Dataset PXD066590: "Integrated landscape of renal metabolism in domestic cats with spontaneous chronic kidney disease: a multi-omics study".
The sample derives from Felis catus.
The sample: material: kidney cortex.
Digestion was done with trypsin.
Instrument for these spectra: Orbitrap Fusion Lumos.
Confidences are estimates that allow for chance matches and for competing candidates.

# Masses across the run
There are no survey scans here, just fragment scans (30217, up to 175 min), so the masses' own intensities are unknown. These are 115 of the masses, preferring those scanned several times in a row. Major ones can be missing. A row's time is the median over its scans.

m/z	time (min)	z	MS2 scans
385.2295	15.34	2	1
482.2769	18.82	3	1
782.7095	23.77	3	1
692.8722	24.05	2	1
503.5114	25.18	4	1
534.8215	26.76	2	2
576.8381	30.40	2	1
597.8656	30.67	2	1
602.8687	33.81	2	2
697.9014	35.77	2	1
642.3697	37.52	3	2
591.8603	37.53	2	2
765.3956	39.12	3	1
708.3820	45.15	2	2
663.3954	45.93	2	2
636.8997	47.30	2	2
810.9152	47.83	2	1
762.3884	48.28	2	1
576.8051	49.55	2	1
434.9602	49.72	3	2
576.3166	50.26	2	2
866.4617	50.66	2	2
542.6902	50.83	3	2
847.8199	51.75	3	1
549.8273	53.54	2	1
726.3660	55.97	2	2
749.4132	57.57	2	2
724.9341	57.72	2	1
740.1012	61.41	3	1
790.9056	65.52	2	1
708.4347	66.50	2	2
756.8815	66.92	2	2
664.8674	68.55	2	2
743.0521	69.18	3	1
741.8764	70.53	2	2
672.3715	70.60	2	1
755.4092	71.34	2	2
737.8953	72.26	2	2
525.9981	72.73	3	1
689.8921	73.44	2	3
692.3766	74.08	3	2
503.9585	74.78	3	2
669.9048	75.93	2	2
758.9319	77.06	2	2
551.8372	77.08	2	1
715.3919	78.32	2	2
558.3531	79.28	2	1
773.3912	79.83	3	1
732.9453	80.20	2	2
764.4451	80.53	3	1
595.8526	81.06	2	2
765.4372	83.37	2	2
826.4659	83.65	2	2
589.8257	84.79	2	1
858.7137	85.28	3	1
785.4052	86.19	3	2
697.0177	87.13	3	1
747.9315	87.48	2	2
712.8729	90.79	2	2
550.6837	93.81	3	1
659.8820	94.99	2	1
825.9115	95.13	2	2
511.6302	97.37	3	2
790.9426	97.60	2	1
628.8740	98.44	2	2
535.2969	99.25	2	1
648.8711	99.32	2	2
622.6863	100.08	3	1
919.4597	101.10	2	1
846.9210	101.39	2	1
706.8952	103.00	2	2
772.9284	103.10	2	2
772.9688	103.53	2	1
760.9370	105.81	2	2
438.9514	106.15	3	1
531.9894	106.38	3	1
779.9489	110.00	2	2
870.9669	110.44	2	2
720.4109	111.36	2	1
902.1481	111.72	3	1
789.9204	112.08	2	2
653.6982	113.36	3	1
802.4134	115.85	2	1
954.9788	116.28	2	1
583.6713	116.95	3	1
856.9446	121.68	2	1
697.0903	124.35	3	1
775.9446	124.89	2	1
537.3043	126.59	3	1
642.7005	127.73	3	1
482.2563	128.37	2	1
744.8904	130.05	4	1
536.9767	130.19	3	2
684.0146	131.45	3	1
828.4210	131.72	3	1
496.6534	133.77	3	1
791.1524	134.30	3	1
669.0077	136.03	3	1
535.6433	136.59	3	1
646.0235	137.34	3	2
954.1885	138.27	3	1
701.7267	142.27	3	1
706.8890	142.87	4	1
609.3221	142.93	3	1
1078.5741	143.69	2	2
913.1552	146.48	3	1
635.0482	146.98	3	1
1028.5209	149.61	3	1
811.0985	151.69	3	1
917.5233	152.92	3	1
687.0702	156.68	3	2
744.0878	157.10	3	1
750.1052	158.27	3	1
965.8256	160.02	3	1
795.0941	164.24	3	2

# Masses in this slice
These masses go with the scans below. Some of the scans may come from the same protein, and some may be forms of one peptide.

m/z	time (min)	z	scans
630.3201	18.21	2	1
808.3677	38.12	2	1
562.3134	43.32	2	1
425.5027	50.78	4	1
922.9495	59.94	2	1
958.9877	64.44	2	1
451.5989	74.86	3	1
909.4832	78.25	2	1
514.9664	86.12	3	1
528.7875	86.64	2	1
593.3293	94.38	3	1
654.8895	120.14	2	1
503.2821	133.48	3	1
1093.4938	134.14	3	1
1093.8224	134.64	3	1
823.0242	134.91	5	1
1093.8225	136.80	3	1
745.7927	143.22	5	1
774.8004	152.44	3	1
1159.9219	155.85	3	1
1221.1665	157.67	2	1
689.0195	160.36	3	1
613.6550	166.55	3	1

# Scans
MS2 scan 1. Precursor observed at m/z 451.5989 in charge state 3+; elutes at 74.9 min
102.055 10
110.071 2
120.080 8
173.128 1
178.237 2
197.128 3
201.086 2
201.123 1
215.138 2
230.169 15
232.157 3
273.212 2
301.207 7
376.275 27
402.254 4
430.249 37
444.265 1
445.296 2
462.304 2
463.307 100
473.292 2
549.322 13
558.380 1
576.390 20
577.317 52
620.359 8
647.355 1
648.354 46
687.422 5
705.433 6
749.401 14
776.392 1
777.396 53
Ion assignments: y1 376.275, y2 463.307, y2²⁺ 232.157, y3 576.390, y4 705.433, b1 301.207, b2 430.249, b3 577.317, b4 648.354, b5 777.396, y2-H2O 445.296, y3-H2O 558.380, y4-H2O 687.422, a1 273.212, a2 402.254, a3 549.322, a4 620.359, a5 749.401, internal IS-CO 173.128, internal AE 201.086, internal IS 201.123, imm(E) 102.055, imm(F) 120.080, whole tag 230.169
Sequence: [TMT6plex]-AEFAEISK[TMT6plex]
ID confidence: 99%
Source protein: Albumin (ALB, P49064)

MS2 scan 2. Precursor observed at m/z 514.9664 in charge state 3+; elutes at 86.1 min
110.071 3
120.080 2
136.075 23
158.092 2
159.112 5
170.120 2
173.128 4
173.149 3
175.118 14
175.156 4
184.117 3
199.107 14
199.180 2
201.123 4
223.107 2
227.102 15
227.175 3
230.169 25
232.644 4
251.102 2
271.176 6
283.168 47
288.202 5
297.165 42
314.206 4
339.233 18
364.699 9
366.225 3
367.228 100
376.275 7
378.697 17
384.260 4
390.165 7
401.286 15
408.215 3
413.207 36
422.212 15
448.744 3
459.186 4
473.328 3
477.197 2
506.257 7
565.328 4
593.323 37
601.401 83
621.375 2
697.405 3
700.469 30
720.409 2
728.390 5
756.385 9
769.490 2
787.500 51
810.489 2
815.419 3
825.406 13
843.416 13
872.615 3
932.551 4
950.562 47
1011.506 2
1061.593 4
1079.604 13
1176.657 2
Ion assignments: y1 175.118, y2 288.202, y3 401.286, y5 601.401, y6 700.469, y7 787.500, y8 950.562, y9 1079.604, y10 1176.657, b1 367.228, b1²⁺ 184.117, b2²⁺ 232.644, b3 593.323, b3²⁺ 297.165, b4 756.385, b4²⁺ 378.697, b5 843.416, b5²⁺ 422.212, y1-NH3 158.092, y2-NH3 271.176, y3-NH3 384.260, y7-H2O 769.490, y8-H2O 932.551, y9-H2O 1061.593, b5-H2O 825.406, b5-H2O²⁺ 413.207, b7-H2O 1011.506, b7-H2O²⁺ 506.257, a1 339.233, a3 565.328, a4 728.390, a5 815.419, internal SL-CO 173.128, internal PE-CO 199.107, internal LL-CO 199.180, internal SL 201.123, internal YS-CO 223.107, internal PE 227.102, internal LL 227.175, internal YS 251.102, internal SLL 314.206, internal PEY 390.165, internal PEYS 477.197, imm(H) 110.071, imm(Y) 136.075, whole tag 230.169
Sequence: [TMT6plex]-HPEYSVSLLLR
ID confidence: 99%
Source protein: Albumin (ALB, P49064)

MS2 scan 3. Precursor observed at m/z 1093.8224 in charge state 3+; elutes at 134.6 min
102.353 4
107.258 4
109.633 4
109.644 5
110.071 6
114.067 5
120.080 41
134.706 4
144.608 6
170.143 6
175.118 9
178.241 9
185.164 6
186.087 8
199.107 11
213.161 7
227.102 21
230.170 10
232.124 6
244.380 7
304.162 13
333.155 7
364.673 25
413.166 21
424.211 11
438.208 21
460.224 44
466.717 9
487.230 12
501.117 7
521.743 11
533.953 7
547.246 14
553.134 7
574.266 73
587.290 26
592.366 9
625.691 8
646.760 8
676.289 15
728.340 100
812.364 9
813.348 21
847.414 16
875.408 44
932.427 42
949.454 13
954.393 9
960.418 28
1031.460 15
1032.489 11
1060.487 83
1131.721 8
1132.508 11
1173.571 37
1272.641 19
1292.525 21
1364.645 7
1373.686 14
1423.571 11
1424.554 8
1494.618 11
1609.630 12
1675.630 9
Ion assignments: y1 175.118, y2 304.162, y4 547.246, y5 676.289, y6 813.348, y7 960.418, y8 1031.460, y9 1132.508, y10 1292.525, y11 1423.571, y12 1494.618, y13 1609.630, b2 460.224, b3 574.266, b5 728.340, b6 875.408, b7 932.427, b8 1060.487, b9 1173.571, b10 1272.641, b11 1373.686, a6 847.414, a8 1032.489, internal LV-CO 185.164, internal GQ 186.087, internal TP 199.107, internal LV 213.161, internal PE 227.102, internal FGQ 333.155, internal PEAD 413.166, internal PGFGQ 487.230, imm(H) 110.071, imm(F) 120.080, whole tag 230.170
Sequence: [TMT6plex]-DDNPGFGQLVTPEADAMC[Carbamidomethyl]TAFHENEQ[Deamidated]R
ID confidence: 90%
Competing matches: [TMT6plex]-DDNPGFGQLVTPEADAMC[Carbamidomethyl]TAFHEN[Deamidated]EQR - 5%
The peaks do not settle the modification site.
Source protein: Albumin (ALB, P49064)

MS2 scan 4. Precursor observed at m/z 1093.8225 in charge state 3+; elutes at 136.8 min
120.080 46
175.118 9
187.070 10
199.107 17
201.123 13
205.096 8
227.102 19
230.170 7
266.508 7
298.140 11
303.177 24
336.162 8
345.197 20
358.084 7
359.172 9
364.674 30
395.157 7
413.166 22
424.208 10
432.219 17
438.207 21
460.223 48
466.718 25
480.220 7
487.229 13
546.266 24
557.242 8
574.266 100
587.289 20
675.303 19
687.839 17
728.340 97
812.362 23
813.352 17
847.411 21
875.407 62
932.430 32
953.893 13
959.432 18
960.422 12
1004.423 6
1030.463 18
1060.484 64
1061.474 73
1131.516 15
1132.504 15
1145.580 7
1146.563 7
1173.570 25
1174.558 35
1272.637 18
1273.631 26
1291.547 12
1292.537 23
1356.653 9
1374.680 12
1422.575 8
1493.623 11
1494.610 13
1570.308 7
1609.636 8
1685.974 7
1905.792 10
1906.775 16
Ion assignments: none made
Sequence: unassigned

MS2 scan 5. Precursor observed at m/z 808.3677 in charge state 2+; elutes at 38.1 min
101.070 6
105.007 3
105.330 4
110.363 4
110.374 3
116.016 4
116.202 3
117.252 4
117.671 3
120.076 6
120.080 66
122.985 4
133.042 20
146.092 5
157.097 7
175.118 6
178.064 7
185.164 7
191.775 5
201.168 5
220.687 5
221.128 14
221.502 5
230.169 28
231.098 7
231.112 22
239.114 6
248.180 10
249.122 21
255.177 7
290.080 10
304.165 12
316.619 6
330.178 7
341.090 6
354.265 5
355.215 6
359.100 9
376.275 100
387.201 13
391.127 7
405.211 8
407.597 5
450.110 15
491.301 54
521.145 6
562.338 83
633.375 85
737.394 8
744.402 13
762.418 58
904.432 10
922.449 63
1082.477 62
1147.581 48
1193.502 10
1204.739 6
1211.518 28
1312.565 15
Ion assignments: y1 376.275, y2 491.301, y3 562.338, y4 633.375, y5 762.418, y6 922.449, y7 1082.477, y8 1211.518, y9 1312.565, b2 157.097, b3 304.165, b4 405.211, y5-H2O 744.402, y6-H2O 904.432, y8-H2O 1193.502, b4-H2O 387.201, internal FT-CO 221.128, internal TE 231.098, internal FT-H2O 231.112, internal FT 249.122, internal EC[Carbamidomethyl] 290.080, internal TEC[Carbamidomethyl] 391.127, internal EC[Carbamidomethyl]C[Carbamidomethyl] 450.110, internal C[Carbamidomethyl]C[Carbamidomethyl]EA 521.145, imm(F) 120.080, imm(C(cam)) 133.042, whole tag 230.169
Sequence: GVFTEC[Carbamidomethyl]C[Carbamidomethyl]EAADK[TMT6plex]
ID confidence: 99%
Source protein: Albumin (ALB, P49064)

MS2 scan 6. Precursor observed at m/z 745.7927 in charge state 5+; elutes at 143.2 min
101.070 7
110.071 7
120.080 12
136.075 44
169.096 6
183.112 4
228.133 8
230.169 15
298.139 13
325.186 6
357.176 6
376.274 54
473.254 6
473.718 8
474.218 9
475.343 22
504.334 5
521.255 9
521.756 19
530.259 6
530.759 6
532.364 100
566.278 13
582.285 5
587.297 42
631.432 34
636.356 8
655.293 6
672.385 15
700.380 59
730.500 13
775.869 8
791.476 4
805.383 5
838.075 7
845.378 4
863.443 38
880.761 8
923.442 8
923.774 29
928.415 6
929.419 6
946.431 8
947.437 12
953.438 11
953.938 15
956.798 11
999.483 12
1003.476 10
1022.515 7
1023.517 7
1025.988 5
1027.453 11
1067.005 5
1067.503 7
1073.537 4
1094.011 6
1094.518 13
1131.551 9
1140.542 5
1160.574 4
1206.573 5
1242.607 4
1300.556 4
Ion assignments: y1 376.274, y2 475.343, y3 532.364, y4 631.432, y5 730.500, b3 473.254, b4 587.297, b5 700.380, b6 863.443, b9 1160.574, b17²⁺ 1094.011, b19²⁺ 1206.573, b22³⁺ 923.442, a5 672.385, internal PA 169.096, internal NI 228.133, internal PAE 298.139, internal PQV 325.186, internal ENI 357.176, internal PQVQE 582.285, internal PAELED 655.293, imm(Q) 101.070, imm(H) 110.071, imm(F) 120.080, imm(Y) 136.075, whole tag 230.169, b17²⁺ iso1 1094.518
Sequence: [TMT6plex]-GGENIYPAELEDFFHTHPQVQEVQVVGVK[TMT6plex]
ID confidence: 90%
Source protein: Medium-chain acyl-CoA ligase ACSF2, mitochondrial (ACSF2, A0ABI8ACU1)

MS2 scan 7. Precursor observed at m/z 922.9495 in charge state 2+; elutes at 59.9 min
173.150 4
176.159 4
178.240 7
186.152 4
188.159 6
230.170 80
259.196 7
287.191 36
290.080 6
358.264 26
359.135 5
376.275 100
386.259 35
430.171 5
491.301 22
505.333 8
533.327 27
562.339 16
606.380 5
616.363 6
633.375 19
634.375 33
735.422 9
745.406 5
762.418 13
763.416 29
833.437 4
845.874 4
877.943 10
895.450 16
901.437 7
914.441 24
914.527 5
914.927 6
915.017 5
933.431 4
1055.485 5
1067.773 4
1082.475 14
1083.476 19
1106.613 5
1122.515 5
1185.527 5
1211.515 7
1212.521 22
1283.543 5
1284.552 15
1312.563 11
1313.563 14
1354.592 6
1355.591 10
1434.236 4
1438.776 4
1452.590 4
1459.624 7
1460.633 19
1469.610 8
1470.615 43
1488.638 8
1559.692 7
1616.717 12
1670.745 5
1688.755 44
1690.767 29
Against scan 5, the neutral mass is about 229.16 Da heavier. Shared peaks include scan 5's y1, y2, y3, y4, y5, y7, y8 and y9. Shifted by that mass: that scan's b2 to 386.259, b3 to 533.327, b4 to 634.375.
Ion assignments: y1 376.275, y2 491.301, y3 562.339, y4 633.375, y5 762.418, y7 1082.475, y8 1211.515, y9 1312.563, y10 1459.624, b1 287.191, b2 386.259, b3 533.327, b4 634.375, b5 763.416, b7 1083.476, b8 1212.521, b10 1354.592, b11 1469.610, b4-H2O 616.363, b5-H2O 745.406, a1 259.196, a2 358.264, a3 505.333, a4 606.380, a5 735.422, a7 1055.485, prec-NH3²⁺ 914.441, internal EC[Carbamidomethyl] 290.080, whole tag 230.170, y9 iso1 1313.563
Sequence: [TMT6plex]-GVFTEC[Carbamidomethyl]C[Carbamidomethyl]EAADK[TMT6plex]
ID confidence: 99%
Source protein: Albumin (ALB, P49064)

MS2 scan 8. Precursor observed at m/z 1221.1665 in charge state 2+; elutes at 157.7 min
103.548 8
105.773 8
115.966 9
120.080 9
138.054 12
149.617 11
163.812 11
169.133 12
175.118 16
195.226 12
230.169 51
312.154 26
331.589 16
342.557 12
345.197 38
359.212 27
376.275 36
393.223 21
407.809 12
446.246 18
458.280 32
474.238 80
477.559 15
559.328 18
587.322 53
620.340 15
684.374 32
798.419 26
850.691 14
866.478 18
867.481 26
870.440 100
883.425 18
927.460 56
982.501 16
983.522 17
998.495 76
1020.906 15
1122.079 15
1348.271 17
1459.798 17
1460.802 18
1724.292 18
Ion assignments: y1 376.275, y3 620.340, y5 866.478, b1 345.197, b2 474.238, b3 587.322, b4 684.374, b6 870.440, b7 983.522, b12 1460.802, a2 446.246, a3 559.328, imm(F) 120.080, whole tag 230.169
Sequence: [TMT6plex]-DELPADLPPLAVDFVEDK[TMT6plex]
ID confidence: 99%
Source protein: Albumin (ALB, P49064)

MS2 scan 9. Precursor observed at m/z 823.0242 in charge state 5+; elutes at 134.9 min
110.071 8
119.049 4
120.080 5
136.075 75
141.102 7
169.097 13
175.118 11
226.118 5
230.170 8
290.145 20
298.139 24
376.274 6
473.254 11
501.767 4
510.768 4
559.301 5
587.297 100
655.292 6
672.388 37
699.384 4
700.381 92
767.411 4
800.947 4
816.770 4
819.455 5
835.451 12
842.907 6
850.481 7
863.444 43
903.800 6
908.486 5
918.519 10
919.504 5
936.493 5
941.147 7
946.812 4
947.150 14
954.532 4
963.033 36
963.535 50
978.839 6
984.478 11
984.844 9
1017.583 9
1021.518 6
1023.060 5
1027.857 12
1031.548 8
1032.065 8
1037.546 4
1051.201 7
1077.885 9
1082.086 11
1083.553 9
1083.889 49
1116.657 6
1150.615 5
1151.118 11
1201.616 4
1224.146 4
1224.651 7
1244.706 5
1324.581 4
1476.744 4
Relative to scan 6, this peptide measures about 386.16 Da heavier. Shared peaks include scan 6's b3, b4, b5 and b6. Shifted by that mass: that scan's y3 to 918.519 (y6 here), y4 to 1017.583 (y7 here), y5 to 1116.657 (y8 here).
Ion assignments: y1 175.118, y2 290.145, y6 918.519, y7 1017.583, y8 1116.657, y9 1244.706, y10²⁺ 672.388, y12²⁺ 800.947, y13²⁺ 850.481, y15²⁺ 963.033, y17²⁺ 1082.086, y18²⁺ 1150.615, y18³⁺ 767.411, y19²⁺ 1224.146, y21³⁺ 903.800, y22³⁺ 946.812, y25³⁺ 1051.201, y26³⁺ 1083.553, b3 473.254, b4 587.297, b5 700.381, b6 863.444, a4 559.301, a6 835.451, internal PA-CO 141.102, internal PA 169.097, internal PQ 226.118, internal PAE 298.139, internal PAELED 655.292, imm(H) 110.071, imm(F) 120.080, imm(Y) 136.075, whole tag 230.170, y15²⁺ iso1 963.535, y18²⁺ iso1 1151.118, y19²⁺ iso1 1224.651
Sequence: [TMT6plex]-GGENIYPAELEDFFHTHPQVQEVQVVGVK[TMT6plex]DDR
ID confidence: 99%
Source protein: Medium-chain acyl-CoA ligase ACSF2, mitochondrial (ACSF2, A0ABI8ACU1)

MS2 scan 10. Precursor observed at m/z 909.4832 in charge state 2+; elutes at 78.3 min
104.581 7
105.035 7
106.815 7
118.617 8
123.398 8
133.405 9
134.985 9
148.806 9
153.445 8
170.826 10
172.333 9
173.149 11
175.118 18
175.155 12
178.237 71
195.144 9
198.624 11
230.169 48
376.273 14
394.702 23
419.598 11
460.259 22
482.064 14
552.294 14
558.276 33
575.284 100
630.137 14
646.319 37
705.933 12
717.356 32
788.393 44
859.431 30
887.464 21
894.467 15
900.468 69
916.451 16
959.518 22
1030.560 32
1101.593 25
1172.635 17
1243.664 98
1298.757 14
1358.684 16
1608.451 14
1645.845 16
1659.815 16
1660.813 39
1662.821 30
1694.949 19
Ion assignments: y1 175.118, y10 959.518, y11 1030.560, y12 1101.593, y13 1172.635, y14 1243.664, y15 1358.684, b2 460.259, b3 575.284, b4 646.319, b5 717.356, b6 788.393, b7 859.431, b8 916.451, prec-H2O²⁺ 900.468, whole tag 230.169
Sequence: [TMT6plex]-TEDAAAAGQASSLLAGR
ID confidence: 99%
Source protein: Thrombospondin-like N-terminal domain-containing protein (COL18A1, A0ABI7ZPG2)

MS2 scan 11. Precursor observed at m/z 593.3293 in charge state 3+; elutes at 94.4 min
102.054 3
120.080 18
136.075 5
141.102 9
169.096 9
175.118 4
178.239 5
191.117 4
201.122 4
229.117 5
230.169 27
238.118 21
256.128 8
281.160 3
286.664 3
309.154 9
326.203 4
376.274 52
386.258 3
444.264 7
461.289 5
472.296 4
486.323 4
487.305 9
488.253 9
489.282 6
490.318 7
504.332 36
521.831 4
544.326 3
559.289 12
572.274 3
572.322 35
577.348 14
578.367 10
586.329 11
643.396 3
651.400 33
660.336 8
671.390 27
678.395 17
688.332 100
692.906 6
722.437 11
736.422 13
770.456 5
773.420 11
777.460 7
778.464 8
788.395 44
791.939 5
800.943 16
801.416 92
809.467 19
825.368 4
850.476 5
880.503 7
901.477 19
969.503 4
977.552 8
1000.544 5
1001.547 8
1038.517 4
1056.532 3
Ion assignments: y1 376.274, y2 504.332, y3 651.400, y3²⁺ 326.203, y4 722.437, y5 809.467, y6 880.503, y7 977.552, y7²⁺ 489.282, b2 488.253, b3 559.289, b4 688.332, b5 801.416, b7 969.503, b8 1056.532, y2-H2O 486.323, y2-NH3 487.305, b8-H2O 1038.517, a4 660.336, a5 773.420, internal PA-CO 141.102, internal PA 169.096, internal PAS-H2O 238.118, internal PAS 256.128, imm(E) 102.054, imm(F) 120.080, whole tag 230.169
Sequence: [TMT6plex]-EEAEIPASAFQK[TMT6plex]
ID confidence: 99%
Source protein: Caveolae associated protein 3 (CAVIN3, A0ABI7YX38)
Probably co-isolated: [TMT6plex]-SGGELDIVVTSNK[TMT6plex] (3+), giving y2 490.318, y3 577.348, y4 678.395, y5 777.460, b6 788.395, b7 901.477, b8 1000.544

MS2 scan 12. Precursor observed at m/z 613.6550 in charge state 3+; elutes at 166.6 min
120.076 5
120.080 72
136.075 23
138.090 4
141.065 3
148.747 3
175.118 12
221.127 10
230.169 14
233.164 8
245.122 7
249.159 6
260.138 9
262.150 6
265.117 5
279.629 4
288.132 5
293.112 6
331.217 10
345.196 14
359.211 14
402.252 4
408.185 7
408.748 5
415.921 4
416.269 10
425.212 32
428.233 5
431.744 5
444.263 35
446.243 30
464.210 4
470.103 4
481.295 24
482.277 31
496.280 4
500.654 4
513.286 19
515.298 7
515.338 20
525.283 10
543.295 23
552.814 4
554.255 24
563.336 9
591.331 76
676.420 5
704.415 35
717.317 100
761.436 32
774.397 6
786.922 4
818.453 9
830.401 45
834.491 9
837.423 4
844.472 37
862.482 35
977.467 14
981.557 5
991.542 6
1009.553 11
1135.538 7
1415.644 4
Ion assignments: y1 175.118, y2 262.150, y3 425.212, y4 554.255, y5 717.317, y6 830.401, y7 977.467, y9 1135.538, b1 345.196, b2 444.263, b3 591.331, b4 704.415, b5 761.436, b6 862.482, b7 1009.553, y2-NH3 245.122, y3-NH3 408.185, b6-H2O 844.472, b7-H2O 991.542, a2 416.269, a3 563.336, a4 676.420, a6 834.491, a7 981.557, internal YE-CO 265.117, internal YE 293.112, imm(F) 120.080, imm(Y) 136.075, whole tag 230.169
Sequence: [TMT6plex]-DVFLGTFLYEYSR
ID confidence: 99%
Source protein: Albumin (ALB, P49064)

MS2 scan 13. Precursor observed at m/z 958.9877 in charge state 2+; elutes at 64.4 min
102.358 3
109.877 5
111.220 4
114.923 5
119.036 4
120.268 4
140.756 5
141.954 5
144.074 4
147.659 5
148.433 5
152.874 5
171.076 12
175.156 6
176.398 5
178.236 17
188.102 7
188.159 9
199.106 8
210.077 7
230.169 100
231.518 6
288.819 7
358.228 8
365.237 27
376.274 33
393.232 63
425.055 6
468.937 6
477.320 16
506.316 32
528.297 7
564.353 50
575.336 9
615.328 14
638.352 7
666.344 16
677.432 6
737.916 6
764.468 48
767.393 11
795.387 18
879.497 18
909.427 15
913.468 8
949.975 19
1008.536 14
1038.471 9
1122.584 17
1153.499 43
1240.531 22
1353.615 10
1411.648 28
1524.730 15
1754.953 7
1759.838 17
Ion assignments: y1 376.274, y2 477.320, y3 564.353, y4 677.432, y5 764.468, y6 879.497, y7 1008.536, y8 1122.584, y10 1411.648, y11 1524.730, b1 393.232, b2 506.316, b3 666.344, b4 795.387, b5 909.427, b6 1038.471, b7 1153.499, b8 1240.531, b9 1353.615, a1 365.237, a3 638.352, a4 767.393, prec-H2O²⁺ 949.975, whole tag 230.169
Sequence: [TMT6plex]-YIC[Carbamidomethyl]ENQ[Deamidated]DSISTK[TMT6plex]
ID confidence: 99%
Source protein: Albumin (ALB, P49064)

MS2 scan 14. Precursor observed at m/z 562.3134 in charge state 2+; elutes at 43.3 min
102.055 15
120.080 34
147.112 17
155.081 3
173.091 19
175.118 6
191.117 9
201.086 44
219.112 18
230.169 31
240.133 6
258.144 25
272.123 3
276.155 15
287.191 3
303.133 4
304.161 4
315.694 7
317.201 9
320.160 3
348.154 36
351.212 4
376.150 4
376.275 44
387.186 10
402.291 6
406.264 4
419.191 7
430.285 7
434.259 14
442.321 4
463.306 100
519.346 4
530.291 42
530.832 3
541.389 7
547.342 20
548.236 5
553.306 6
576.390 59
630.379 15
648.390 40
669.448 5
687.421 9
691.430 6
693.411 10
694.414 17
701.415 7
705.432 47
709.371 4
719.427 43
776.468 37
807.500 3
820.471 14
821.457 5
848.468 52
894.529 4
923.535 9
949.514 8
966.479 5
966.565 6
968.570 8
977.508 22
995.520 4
Compared with scan 1, the neutral mass is about 229.16 Da lighter. Shared peaks include scan 1's y1, y2, y3 and y4. Shifted by that mass: scan 1's b2 to 201.086, b3 to 348.154, b4 to 419.191, b5 to 548.236.
Ion assignments: y1 376.275, y2 463.306, y3 576.390, y4 705.432, y5 776.468, y6 923.535, b2 201.086, b3 348.154, b4 419.191, b5 548.236, y4-H2O 687.421, a2 173.091, a3 320.160, prec-H2O²⁺ 553.306, internal FA-CO 191.117, internal FA 219.112, imm(E) 102.055, imm(F) 120.080, whole tag 230.169
Sequence: AEFAEISK[TMT6plex]
ID confidence: 99%
Source protein: Albumin (ALB, P49064)

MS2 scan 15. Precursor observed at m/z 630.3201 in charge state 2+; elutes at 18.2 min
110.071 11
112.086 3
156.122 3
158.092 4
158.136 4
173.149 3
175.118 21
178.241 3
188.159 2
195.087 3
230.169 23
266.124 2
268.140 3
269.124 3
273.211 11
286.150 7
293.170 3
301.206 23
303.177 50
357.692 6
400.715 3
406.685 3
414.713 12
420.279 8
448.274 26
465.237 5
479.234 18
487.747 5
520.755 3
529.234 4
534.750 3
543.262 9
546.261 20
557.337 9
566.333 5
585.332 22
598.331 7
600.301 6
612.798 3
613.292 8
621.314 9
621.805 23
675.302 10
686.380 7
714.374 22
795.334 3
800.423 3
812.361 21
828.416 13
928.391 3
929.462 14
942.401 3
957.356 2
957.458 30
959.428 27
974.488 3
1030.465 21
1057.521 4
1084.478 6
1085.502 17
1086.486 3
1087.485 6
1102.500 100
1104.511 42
Ion assignments: y1 175.118, y2 303.177, y4 546.261, y5 675.302, y6 812.361, y6²⁺ 406.685, y7 959.428, b1 301.206, b2 448.274, b3 585.332, b4 714.374, b4²⁺ 357.692, b5 828.416, b5²⁺ 414.713, b6 957.458, b6²⁺ 479.234, b7²⁺ 543.262, y1-NH3 158.092, y2-NH3 286.150, y4-NH3 529.234, y6-NH3 795.334, y7-NH3 942.401, b7-NH3²⁺ 534.750, a1 273.211, a2 420.279, a3 557.337, a4 686.380, a5 800.423, a6 929.462, prec-H2O²⁺ 621.314, prec-NH3²⁺ 621.805, imm(H) 110.071, imm(R-NH3) 112.086, whole tag 230.169
Sequence: [TMT6plex]-AFHENEQR
ID confidence: 99%
Source protein: Albumin (ALB, P49064)

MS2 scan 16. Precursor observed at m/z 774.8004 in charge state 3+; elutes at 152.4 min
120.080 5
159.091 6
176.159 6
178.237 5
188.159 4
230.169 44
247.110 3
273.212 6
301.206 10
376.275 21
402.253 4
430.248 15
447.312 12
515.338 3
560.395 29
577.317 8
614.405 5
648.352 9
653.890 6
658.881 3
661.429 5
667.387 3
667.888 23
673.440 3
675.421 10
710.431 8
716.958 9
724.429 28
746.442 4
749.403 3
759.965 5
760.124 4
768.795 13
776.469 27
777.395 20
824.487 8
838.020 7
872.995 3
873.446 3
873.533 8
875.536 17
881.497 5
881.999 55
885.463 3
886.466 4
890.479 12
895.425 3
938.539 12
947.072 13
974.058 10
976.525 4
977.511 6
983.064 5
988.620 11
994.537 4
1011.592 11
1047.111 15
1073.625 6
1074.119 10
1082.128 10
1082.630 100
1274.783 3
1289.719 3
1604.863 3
Relative to scan 1, this peptide measures about 969.60 Da heavier. The peaks in common include that scan's b1, b2, b3, b4, b5 and y1. Shifted by that mass, divided by the ion's charge: that scan's y2²⁺ to 716.958 (y9²⁺ here).
Ion assignments: y1 376.275, y2 447.312, y3 560.395, y4 675.421, y5 776.469, y6 875.536, y7 988.620, y8²⁺ 673.440, y9²⁺ 716.958, y11²⁺ 838.020, y12²⁺ 873.533, y13²⁺ 947.072, y14²⁺ 1011.592, b1 301.206, b2 430.248, b3 577.317, b4 648.352, b5 777.395, b6 890.479, b7 977.511, b8²⁺ 667.888, b9²⁺ 724.429, b11²⁺ 824.487, b12²⁺ 881.999, b13²⁺ 938.539, b14²⁺ 974.058, b8-H2O²⁺ 658.881, b12-H2O²⁺ 872.995, a1 273.212, a2 402.253, a5 749.403, prec-H2O³⁺ 768.795, imm(F) 120.080, whole tag 230.169
Sequence: [TMT6plex]-AEFAEISK[TMT6plex]LVTDLAK[TMT6plex]
ID confidence: 99%
Source protein: Albumin (ALB, P49064)

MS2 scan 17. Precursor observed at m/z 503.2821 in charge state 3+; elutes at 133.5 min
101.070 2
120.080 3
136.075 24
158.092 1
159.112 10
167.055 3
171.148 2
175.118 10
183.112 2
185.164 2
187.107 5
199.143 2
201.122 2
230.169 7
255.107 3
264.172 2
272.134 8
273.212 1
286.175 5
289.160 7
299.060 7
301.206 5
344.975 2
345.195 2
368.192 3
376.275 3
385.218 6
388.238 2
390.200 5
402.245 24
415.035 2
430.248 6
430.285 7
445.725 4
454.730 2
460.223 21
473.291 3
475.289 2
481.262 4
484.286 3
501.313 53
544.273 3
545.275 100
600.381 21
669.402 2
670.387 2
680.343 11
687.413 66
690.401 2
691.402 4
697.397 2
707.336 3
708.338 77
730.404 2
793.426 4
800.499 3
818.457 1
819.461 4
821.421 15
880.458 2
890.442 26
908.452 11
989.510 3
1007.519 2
Ion assignments: y1 175.118, y2 289.160, y3 402.245, y4 501.313, y5 600.381, y6 687.413, y7 800.499, b1 301.206, b2 430.248, b3 545.275, b4 708.338, b5 821.421, b6 908.452, b7 1007.519, y1-NH3 158.092, y2-NH3 272.134, y3-NH3 385.218, y4-NH3 484.286, y6-H2O 669.402, y6-NH3 670.387, b6-H2O 890.442, b7-H2O 989.510, a1 273.212, a4 680.343, a5 793.426, a6 880.458, internal SV-CO 159.112, internal VV-CO 171.148, internal LS-H2O 183.112, internal SV 187.107, internal VV 199.143, internal LS 201.122, internal SVV 286.175, imm(Y) 136.075, whole tag 230.169
Sequence: [TMT6plex]-AEDYLSVVLNR
ID confidence: 99%
Source protein: Albumin (ALB, P49064)

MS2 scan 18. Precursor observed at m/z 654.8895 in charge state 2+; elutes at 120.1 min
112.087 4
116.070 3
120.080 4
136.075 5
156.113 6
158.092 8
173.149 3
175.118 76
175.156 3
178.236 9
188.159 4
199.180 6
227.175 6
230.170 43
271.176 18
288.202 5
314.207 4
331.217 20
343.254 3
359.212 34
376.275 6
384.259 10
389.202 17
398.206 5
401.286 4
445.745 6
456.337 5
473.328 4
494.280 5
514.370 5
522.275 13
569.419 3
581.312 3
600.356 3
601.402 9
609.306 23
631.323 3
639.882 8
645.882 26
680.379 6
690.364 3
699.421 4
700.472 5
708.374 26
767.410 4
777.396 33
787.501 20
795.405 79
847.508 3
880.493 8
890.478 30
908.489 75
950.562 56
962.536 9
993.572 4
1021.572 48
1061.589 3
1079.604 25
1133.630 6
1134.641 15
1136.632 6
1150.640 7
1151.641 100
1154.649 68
Compared with scan 2, the neutral mass is about 234.11 Da lighter. The peaks in common include that scan's y1, y2, y3, y5, y6, y7 and y8. Shifted by that mass: scan 2's b3 to 359.212 (b1 here), b4 to 522.275 (b2 here), b5 to 609.306 (b3 here).
Ion assignments: y1 175.118, y2 288.202, y3 401.286, y4 514.370, y5 601.402, y6 700.472, y7 787.501, y8 950.562, b1 359.212, b2 522.275, b3 609.306, b4 708.374, b5 795.405, b6 908.489, b7 1021.572, y1-NH3 158.092, y2-NH3 271.176, y3-NH3 384.259, b4-H2O 690.364, b5-H2O 777.396, b6-H2O 890.478, a1 331.217, a2 494.280, a3 581.312, a4 680.379, a5 767.410, a6 880.493, a7 993.572, prec-H2O²⁺ 645.882, internal LL-CO 199.180, internal LL 227.175, internal SLL 314.207, imm(R-NH3) 112.087, imm(Y) 136.075, whole tag 230.170
Sequence: [TMT6plex]-EYSVSLLLR
ID confidence: 99%
Source protein: Albumin (ALB, P49064)

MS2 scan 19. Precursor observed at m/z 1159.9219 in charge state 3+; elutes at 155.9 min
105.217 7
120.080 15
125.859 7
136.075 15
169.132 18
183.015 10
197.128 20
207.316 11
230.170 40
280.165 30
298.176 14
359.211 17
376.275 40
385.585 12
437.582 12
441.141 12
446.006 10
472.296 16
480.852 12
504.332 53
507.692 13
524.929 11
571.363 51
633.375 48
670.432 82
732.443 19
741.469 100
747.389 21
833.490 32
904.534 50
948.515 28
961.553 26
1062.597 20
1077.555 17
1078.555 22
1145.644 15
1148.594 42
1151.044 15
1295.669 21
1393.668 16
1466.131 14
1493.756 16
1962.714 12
Ion assignments: y1 376.275, y2 504.332, y3 633.375, y4 732.443, y5 833.490, y6 948.515, y7 1077.555, y8 1148.594, y9 1295.669, b1 359.211, b2 472.296, b3 571.363, b4 670.432, b5 741.469, b6 904.534, b7 961.553, b8 1062.597, b12 1493.756, b9-H2O 1145.644, internal PV-CO 169.132, internal PV 197.128, internal PVT-H2O 280.165, internal PVT 298.176, imm(F) 120.080, imm(Y) 136.075, whole tag 230.170, y7 iso1 1078.555
Sequence: [TMT6plex]-ELVVAYGTTENSPVTFMNFAEDTVEQK[TMT6plex]
ID confidence: 99%
Source protein: Medium-chain acyl-CoA ligase ACSF2, mitochondrial (ACSF2, A0ABI8ACU1)

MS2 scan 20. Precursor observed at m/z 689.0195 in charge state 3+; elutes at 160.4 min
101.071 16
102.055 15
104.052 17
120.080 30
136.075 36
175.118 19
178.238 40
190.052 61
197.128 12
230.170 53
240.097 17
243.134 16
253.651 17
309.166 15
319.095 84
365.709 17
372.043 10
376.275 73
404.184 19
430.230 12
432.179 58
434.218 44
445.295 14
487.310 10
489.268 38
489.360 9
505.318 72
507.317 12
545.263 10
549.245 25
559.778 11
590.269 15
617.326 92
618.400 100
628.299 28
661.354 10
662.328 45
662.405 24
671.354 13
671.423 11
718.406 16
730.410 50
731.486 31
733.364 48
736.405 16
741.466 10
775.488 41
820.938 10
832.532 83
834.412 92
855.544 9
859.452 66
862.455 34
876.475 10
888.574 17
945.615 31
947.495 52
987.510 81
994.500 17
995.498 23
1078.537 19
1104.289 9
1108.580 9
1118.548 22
Ion assignments: y1 175.118, y3 434.218, y4 549.245, y5 662.328, y6 733.364, y7 834.412, y8 947.495, y9 1078.537, b2 489.268, b3 617.326, b4 730.410, b5 859.452, b6 987.510, b7 1118.548, imm(Q) 101.071, imm(E) 102.055, imm(M) 104.052, whole tag 230.170
Sequence: [TMT6plex]-MQQLEQMLTALDQMR
ID confidence: 99%
Source protein: Signal transducer and activator of transcription (STAT3, A0ABI7ZCK2)

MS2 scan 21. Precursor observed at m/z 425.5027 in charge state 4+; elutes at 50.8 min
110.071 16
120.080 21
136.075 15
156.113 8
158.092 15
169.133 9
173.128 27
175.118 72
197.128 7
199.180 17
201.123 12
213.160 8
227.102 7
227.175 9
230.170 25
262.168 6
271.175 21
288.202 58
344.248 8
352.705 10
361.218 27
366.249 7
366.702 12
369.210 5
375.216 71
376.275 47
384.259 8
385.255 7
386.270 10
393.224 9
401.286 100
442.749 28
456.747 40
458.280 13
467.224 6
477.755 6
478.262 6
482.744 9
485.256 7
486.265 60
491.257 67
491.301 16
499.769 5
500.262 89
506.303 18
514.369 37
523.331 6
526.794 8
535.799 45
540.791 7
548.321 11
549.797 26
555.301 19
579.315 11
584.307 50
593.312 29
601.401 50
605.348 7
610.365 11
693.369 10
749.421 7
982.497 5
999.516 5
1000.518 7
Against scan 2, the neutral mass is about 156.10 Da heavier. The peaks in common include scan 2's y1, y2, y3 and y5. Shifted by that mass, divided by the ion's charge: scan 2's b1 to 523.331 (b2 here), b1²⁺ to 262.168 (b2²⁺ here), b3 to 749.421 (b4 here), b3²⁺ to 375.216 (b4²⁺ here), b4²⁺ to 456.747 (b5²⁺ here).
Ion assignments: y1 175.118, y2 288.202, y3 401.286, y4 514.369, y5 601.401, b1 386.270, b2 523.331, b2²⁺ 262.168, b4 749.421, b4²⁺ 375.216, b5²⁺ 456.747, b6 999.516, b6²⁺ 500.262, b7²⁺ 549.797, b8²⁺ 593.312, y1-NH3 158.092, y2-NH3 271.175, y3-NH3 384.259, b2-NH3 506.303, b4-NH3²⁺ 366.702, b6-NH3 982.497, b6-H2O²⁺ 491.257, b7-H2O²⁺ 540.791, b8-H2O²⁺ 584.307, internal SL-CO 173.128, internal LL-CO 199.180, internal SL 201.123, internal PE 227.102, internal LL 227.175, imm(H) 110.071, imm(Y) 136.075, whole tag 230.170
Sequence: [TMT6plex]-RHPEYSVSLLLR
ID confidence: 99%
Source protein: Albumin (ALB, P49064)

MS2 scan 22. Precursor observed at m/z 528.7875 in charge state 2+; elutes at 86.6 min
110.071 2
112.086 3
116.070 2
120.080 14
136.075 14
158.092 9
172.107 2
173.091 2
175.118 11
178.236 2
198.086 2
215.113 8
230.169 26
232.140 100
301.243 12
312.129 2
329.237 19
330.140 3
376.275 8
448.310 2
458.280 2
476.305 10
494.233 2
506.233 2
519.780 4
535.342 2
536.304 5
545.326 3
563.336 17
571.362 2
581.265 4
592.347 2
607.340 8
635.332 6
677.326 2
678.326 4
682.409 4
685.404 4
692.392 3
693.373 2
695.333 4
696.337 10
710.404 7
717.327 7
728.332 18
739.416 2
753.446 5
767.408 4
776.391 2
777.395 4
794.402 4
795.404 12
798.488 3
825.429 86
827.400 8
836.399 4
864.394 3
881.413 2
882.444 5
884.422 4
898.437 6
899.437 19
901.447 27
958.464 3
Ion assignments: y1 175.118, y2 232.140, y4 494.233, y5 581.265, y6 728.332, b1 329.237, b2 476.305, b3 563.336, b4 710.404, b5 825.429, b6 882.444, y1-NH3 158.092, y2-NH3 215.113, y3-NH3 330.140, b3-H2O 545.326, b4-H2O 692.392, a1 301.243, a2 448.310, a3 535.342, a4 682.409, prec-H2O²⁺ 519.780, imm(R-NH3) 112.086, imm(F) 120.080, whole tag 230.169
Sequence: [TMT6plex]-VFSFDGR
ID confidence: 99%
Source protein: Thrombospondin-like N-terminal domain-containing protein (COL18A1, A0ABI7ZPG2)

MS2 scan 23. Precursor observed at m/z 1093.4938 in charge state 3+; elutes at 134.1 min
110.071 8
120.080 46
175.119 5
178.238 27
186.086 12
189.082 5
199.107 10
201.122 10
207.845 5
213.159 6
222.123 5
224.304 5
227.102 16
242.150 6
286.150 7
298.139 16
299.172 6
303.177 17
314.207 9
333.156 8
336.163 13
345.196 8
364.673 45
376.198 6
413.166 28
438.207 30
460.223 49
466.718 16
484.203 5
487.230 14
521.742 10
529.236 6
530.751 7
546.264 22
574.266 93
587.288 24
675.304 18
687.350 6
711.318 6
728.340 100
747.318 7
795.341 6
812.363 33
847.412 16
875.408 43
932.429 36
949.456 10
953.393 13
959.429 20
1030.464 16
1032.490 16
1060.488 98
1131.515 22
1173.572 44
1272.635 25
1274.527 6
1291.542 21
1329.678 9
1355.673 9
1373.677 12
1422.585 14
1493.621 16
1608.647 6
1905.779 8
Compared with scan 3, this peptide measures about 0.99 Da lighter. Shared peaks include scan 3's b5, b6, b7, b8, b9, b10, b11 and y1. Shifted by that mass: that scan's y2 to 303.177, y4 to 546.264, y5 to 675.304, y6 to 812.363, y7 to 959.429.
Ion assignments: y1 175.119, y2 303.177, y4 546.264, y5 675.304, y6 812.363, y7 959.429, y8 1030.464, y9 1131.515, y10 1291.542, y11 1422.585, y12 1493.621, y12²⁺ 747.318, y13 1608.647, y16 1905.779, y16²⁺ 953.393, b1 345.196, b2 460.223, b3 574.266, b5 728.340, b6 875.408, b7 932.429, b8 1060.488, b9 1173.572, b10 1272.635, b11 1373.677, y2-NH3 286.150, y4-NH3 529.236, y6-NH3 795.341, y10-NH3 1274.527, b5-NH3 711.318, b11-H2O 1355.673, a6 847.412, a8 1032.490, internal GQ 186.086, internal TP 199.107, internal VT 201.122, internal LV 213.159, internal PE 227.102, internal QL 242.150, internal PEA 298.139, internal GQL 299.172, internal LVT 314.207, internal FGQ 333.156, internal PEAD 413.166, internal PEADA 484.203, internal PGFGQ 487.230, imm(H) 110.071, imm(F) 120.080
Sequence: [TMT6plex]-DDNPGFGQLVTPEADAMC[Carbamidomethyl]TAFHENEQR
ID confidence: 99%
Source protein: Albumin (ALB, P49064)

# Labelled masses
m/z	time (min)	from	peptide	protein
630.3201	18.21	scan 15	[TMT6plex]-AFHENEQR	ALB
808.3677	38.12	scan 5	GVFTEC[Carbamidomethyl]C[Carbamidomethyl]EAADK[TMT6plex]	ALB
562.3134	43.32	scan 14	AEFAEISK[TMT6plex]	ALB
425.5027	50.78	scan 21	[TMT6plex]-RHPEYSVSLLLR	ALB
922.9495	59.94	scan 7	[TMT6plex]-GVFTEC[Carbamidomethyl]C[Carbamidomethyl]EAADK[TMT6plex]	ALB
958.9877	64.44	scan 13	[TMT6plex]-YIC[Carbamidomethyl]ENQ[Deamidated]DSISTK[TMT6plex]	ALB
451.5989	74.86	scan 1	[TMT6plex]-AEFAEISK[TMT6plex]	ALB
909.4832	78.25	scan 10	[TMT6plex]-TEDAAAAGQASSLLAGR	COL18A1
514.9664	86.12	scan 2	[TMT6plex]-HPEYSVSLLLR	ALB
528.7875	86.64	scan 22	[TMT6plex]-VFSFDGR	COL18A1
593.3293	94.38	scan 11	[TMT6plex]-EEAEIPASAFQK[TMT6plex]	CAVIN3
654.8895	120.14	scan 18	[TMT6plex]-EYSVSLLLR	ALB
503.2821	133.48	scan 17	[TMT6plex]-AEDYLSVVLNR	ALB
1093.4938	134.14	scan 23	[TMT6plex]-DDNPGFGQLVTPEADAMC[Carbamidomethyl]TAFHENEQR	ALB
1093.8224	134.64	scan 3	[TMT6plex]-DDNPGFGQLVTPEADAMC[Carbamidomethyl]TAFHENEQ[Deamidated]R (site uncertain)	ALB
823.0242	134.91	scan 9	[TMT6plex]-GGENIYPAELEDFFHTHPQVQEVQVVGVK[TMT6plex]DDR	ACSF2
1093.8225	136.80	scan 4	unassigned	-
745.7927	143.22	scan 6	[TMT6plex]-GGENIYPAELEDFFHTHPQVQEVQVVGVK[TMT6plex]	ACSF2
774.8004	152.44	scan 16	[TMT6plex]-AEFAEISK[TMT6plex]LVTDLAK[TMT6plex]	ALB
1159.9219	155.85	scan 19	[TMT6plex]-ELVVAYGTTENSPVTFMNFAEDTVEQK[TMT6plex]	ACSF2
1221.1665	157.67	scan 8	[TMT6plex]-DELPADLPPLAVDFVEDK[TMT6plex]	ALB
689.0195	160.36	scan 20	[TMT6plex]-MQQLEQMLTALDQMR	STAT3
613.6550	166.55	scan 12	[TMT6plex]-DVFLGTFLYEYSR	ALB

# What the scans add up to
- Scans 1, 2, 3, 5, 7, 8, 12, 13, 14, 15, 16, 17, 18, 21 and 23: 12 peptides of Albumin (ALB, P49064). These scans cover residues 131-157, 187-198, 250-264, 287-298, 320-337, 348-372 and 473-483 of its 608 residues.
- Scans 6, 9 and 19: 3 peptides of Medium-chain acyl-CoA ligase ACSF2, mitochondrial (ACSF2, A0ABI8ACU1). These scans cover residues 403-429 and 516-547 of its 615 residues.
- Scans 10 and 22: 2 peptides of Thrombospondin-like N-terminal domain-containing protein (COL18A1, A0ABI7ZPG2). These scans cover residues 1408-1414 and 1448-1464 of its 1492 residues.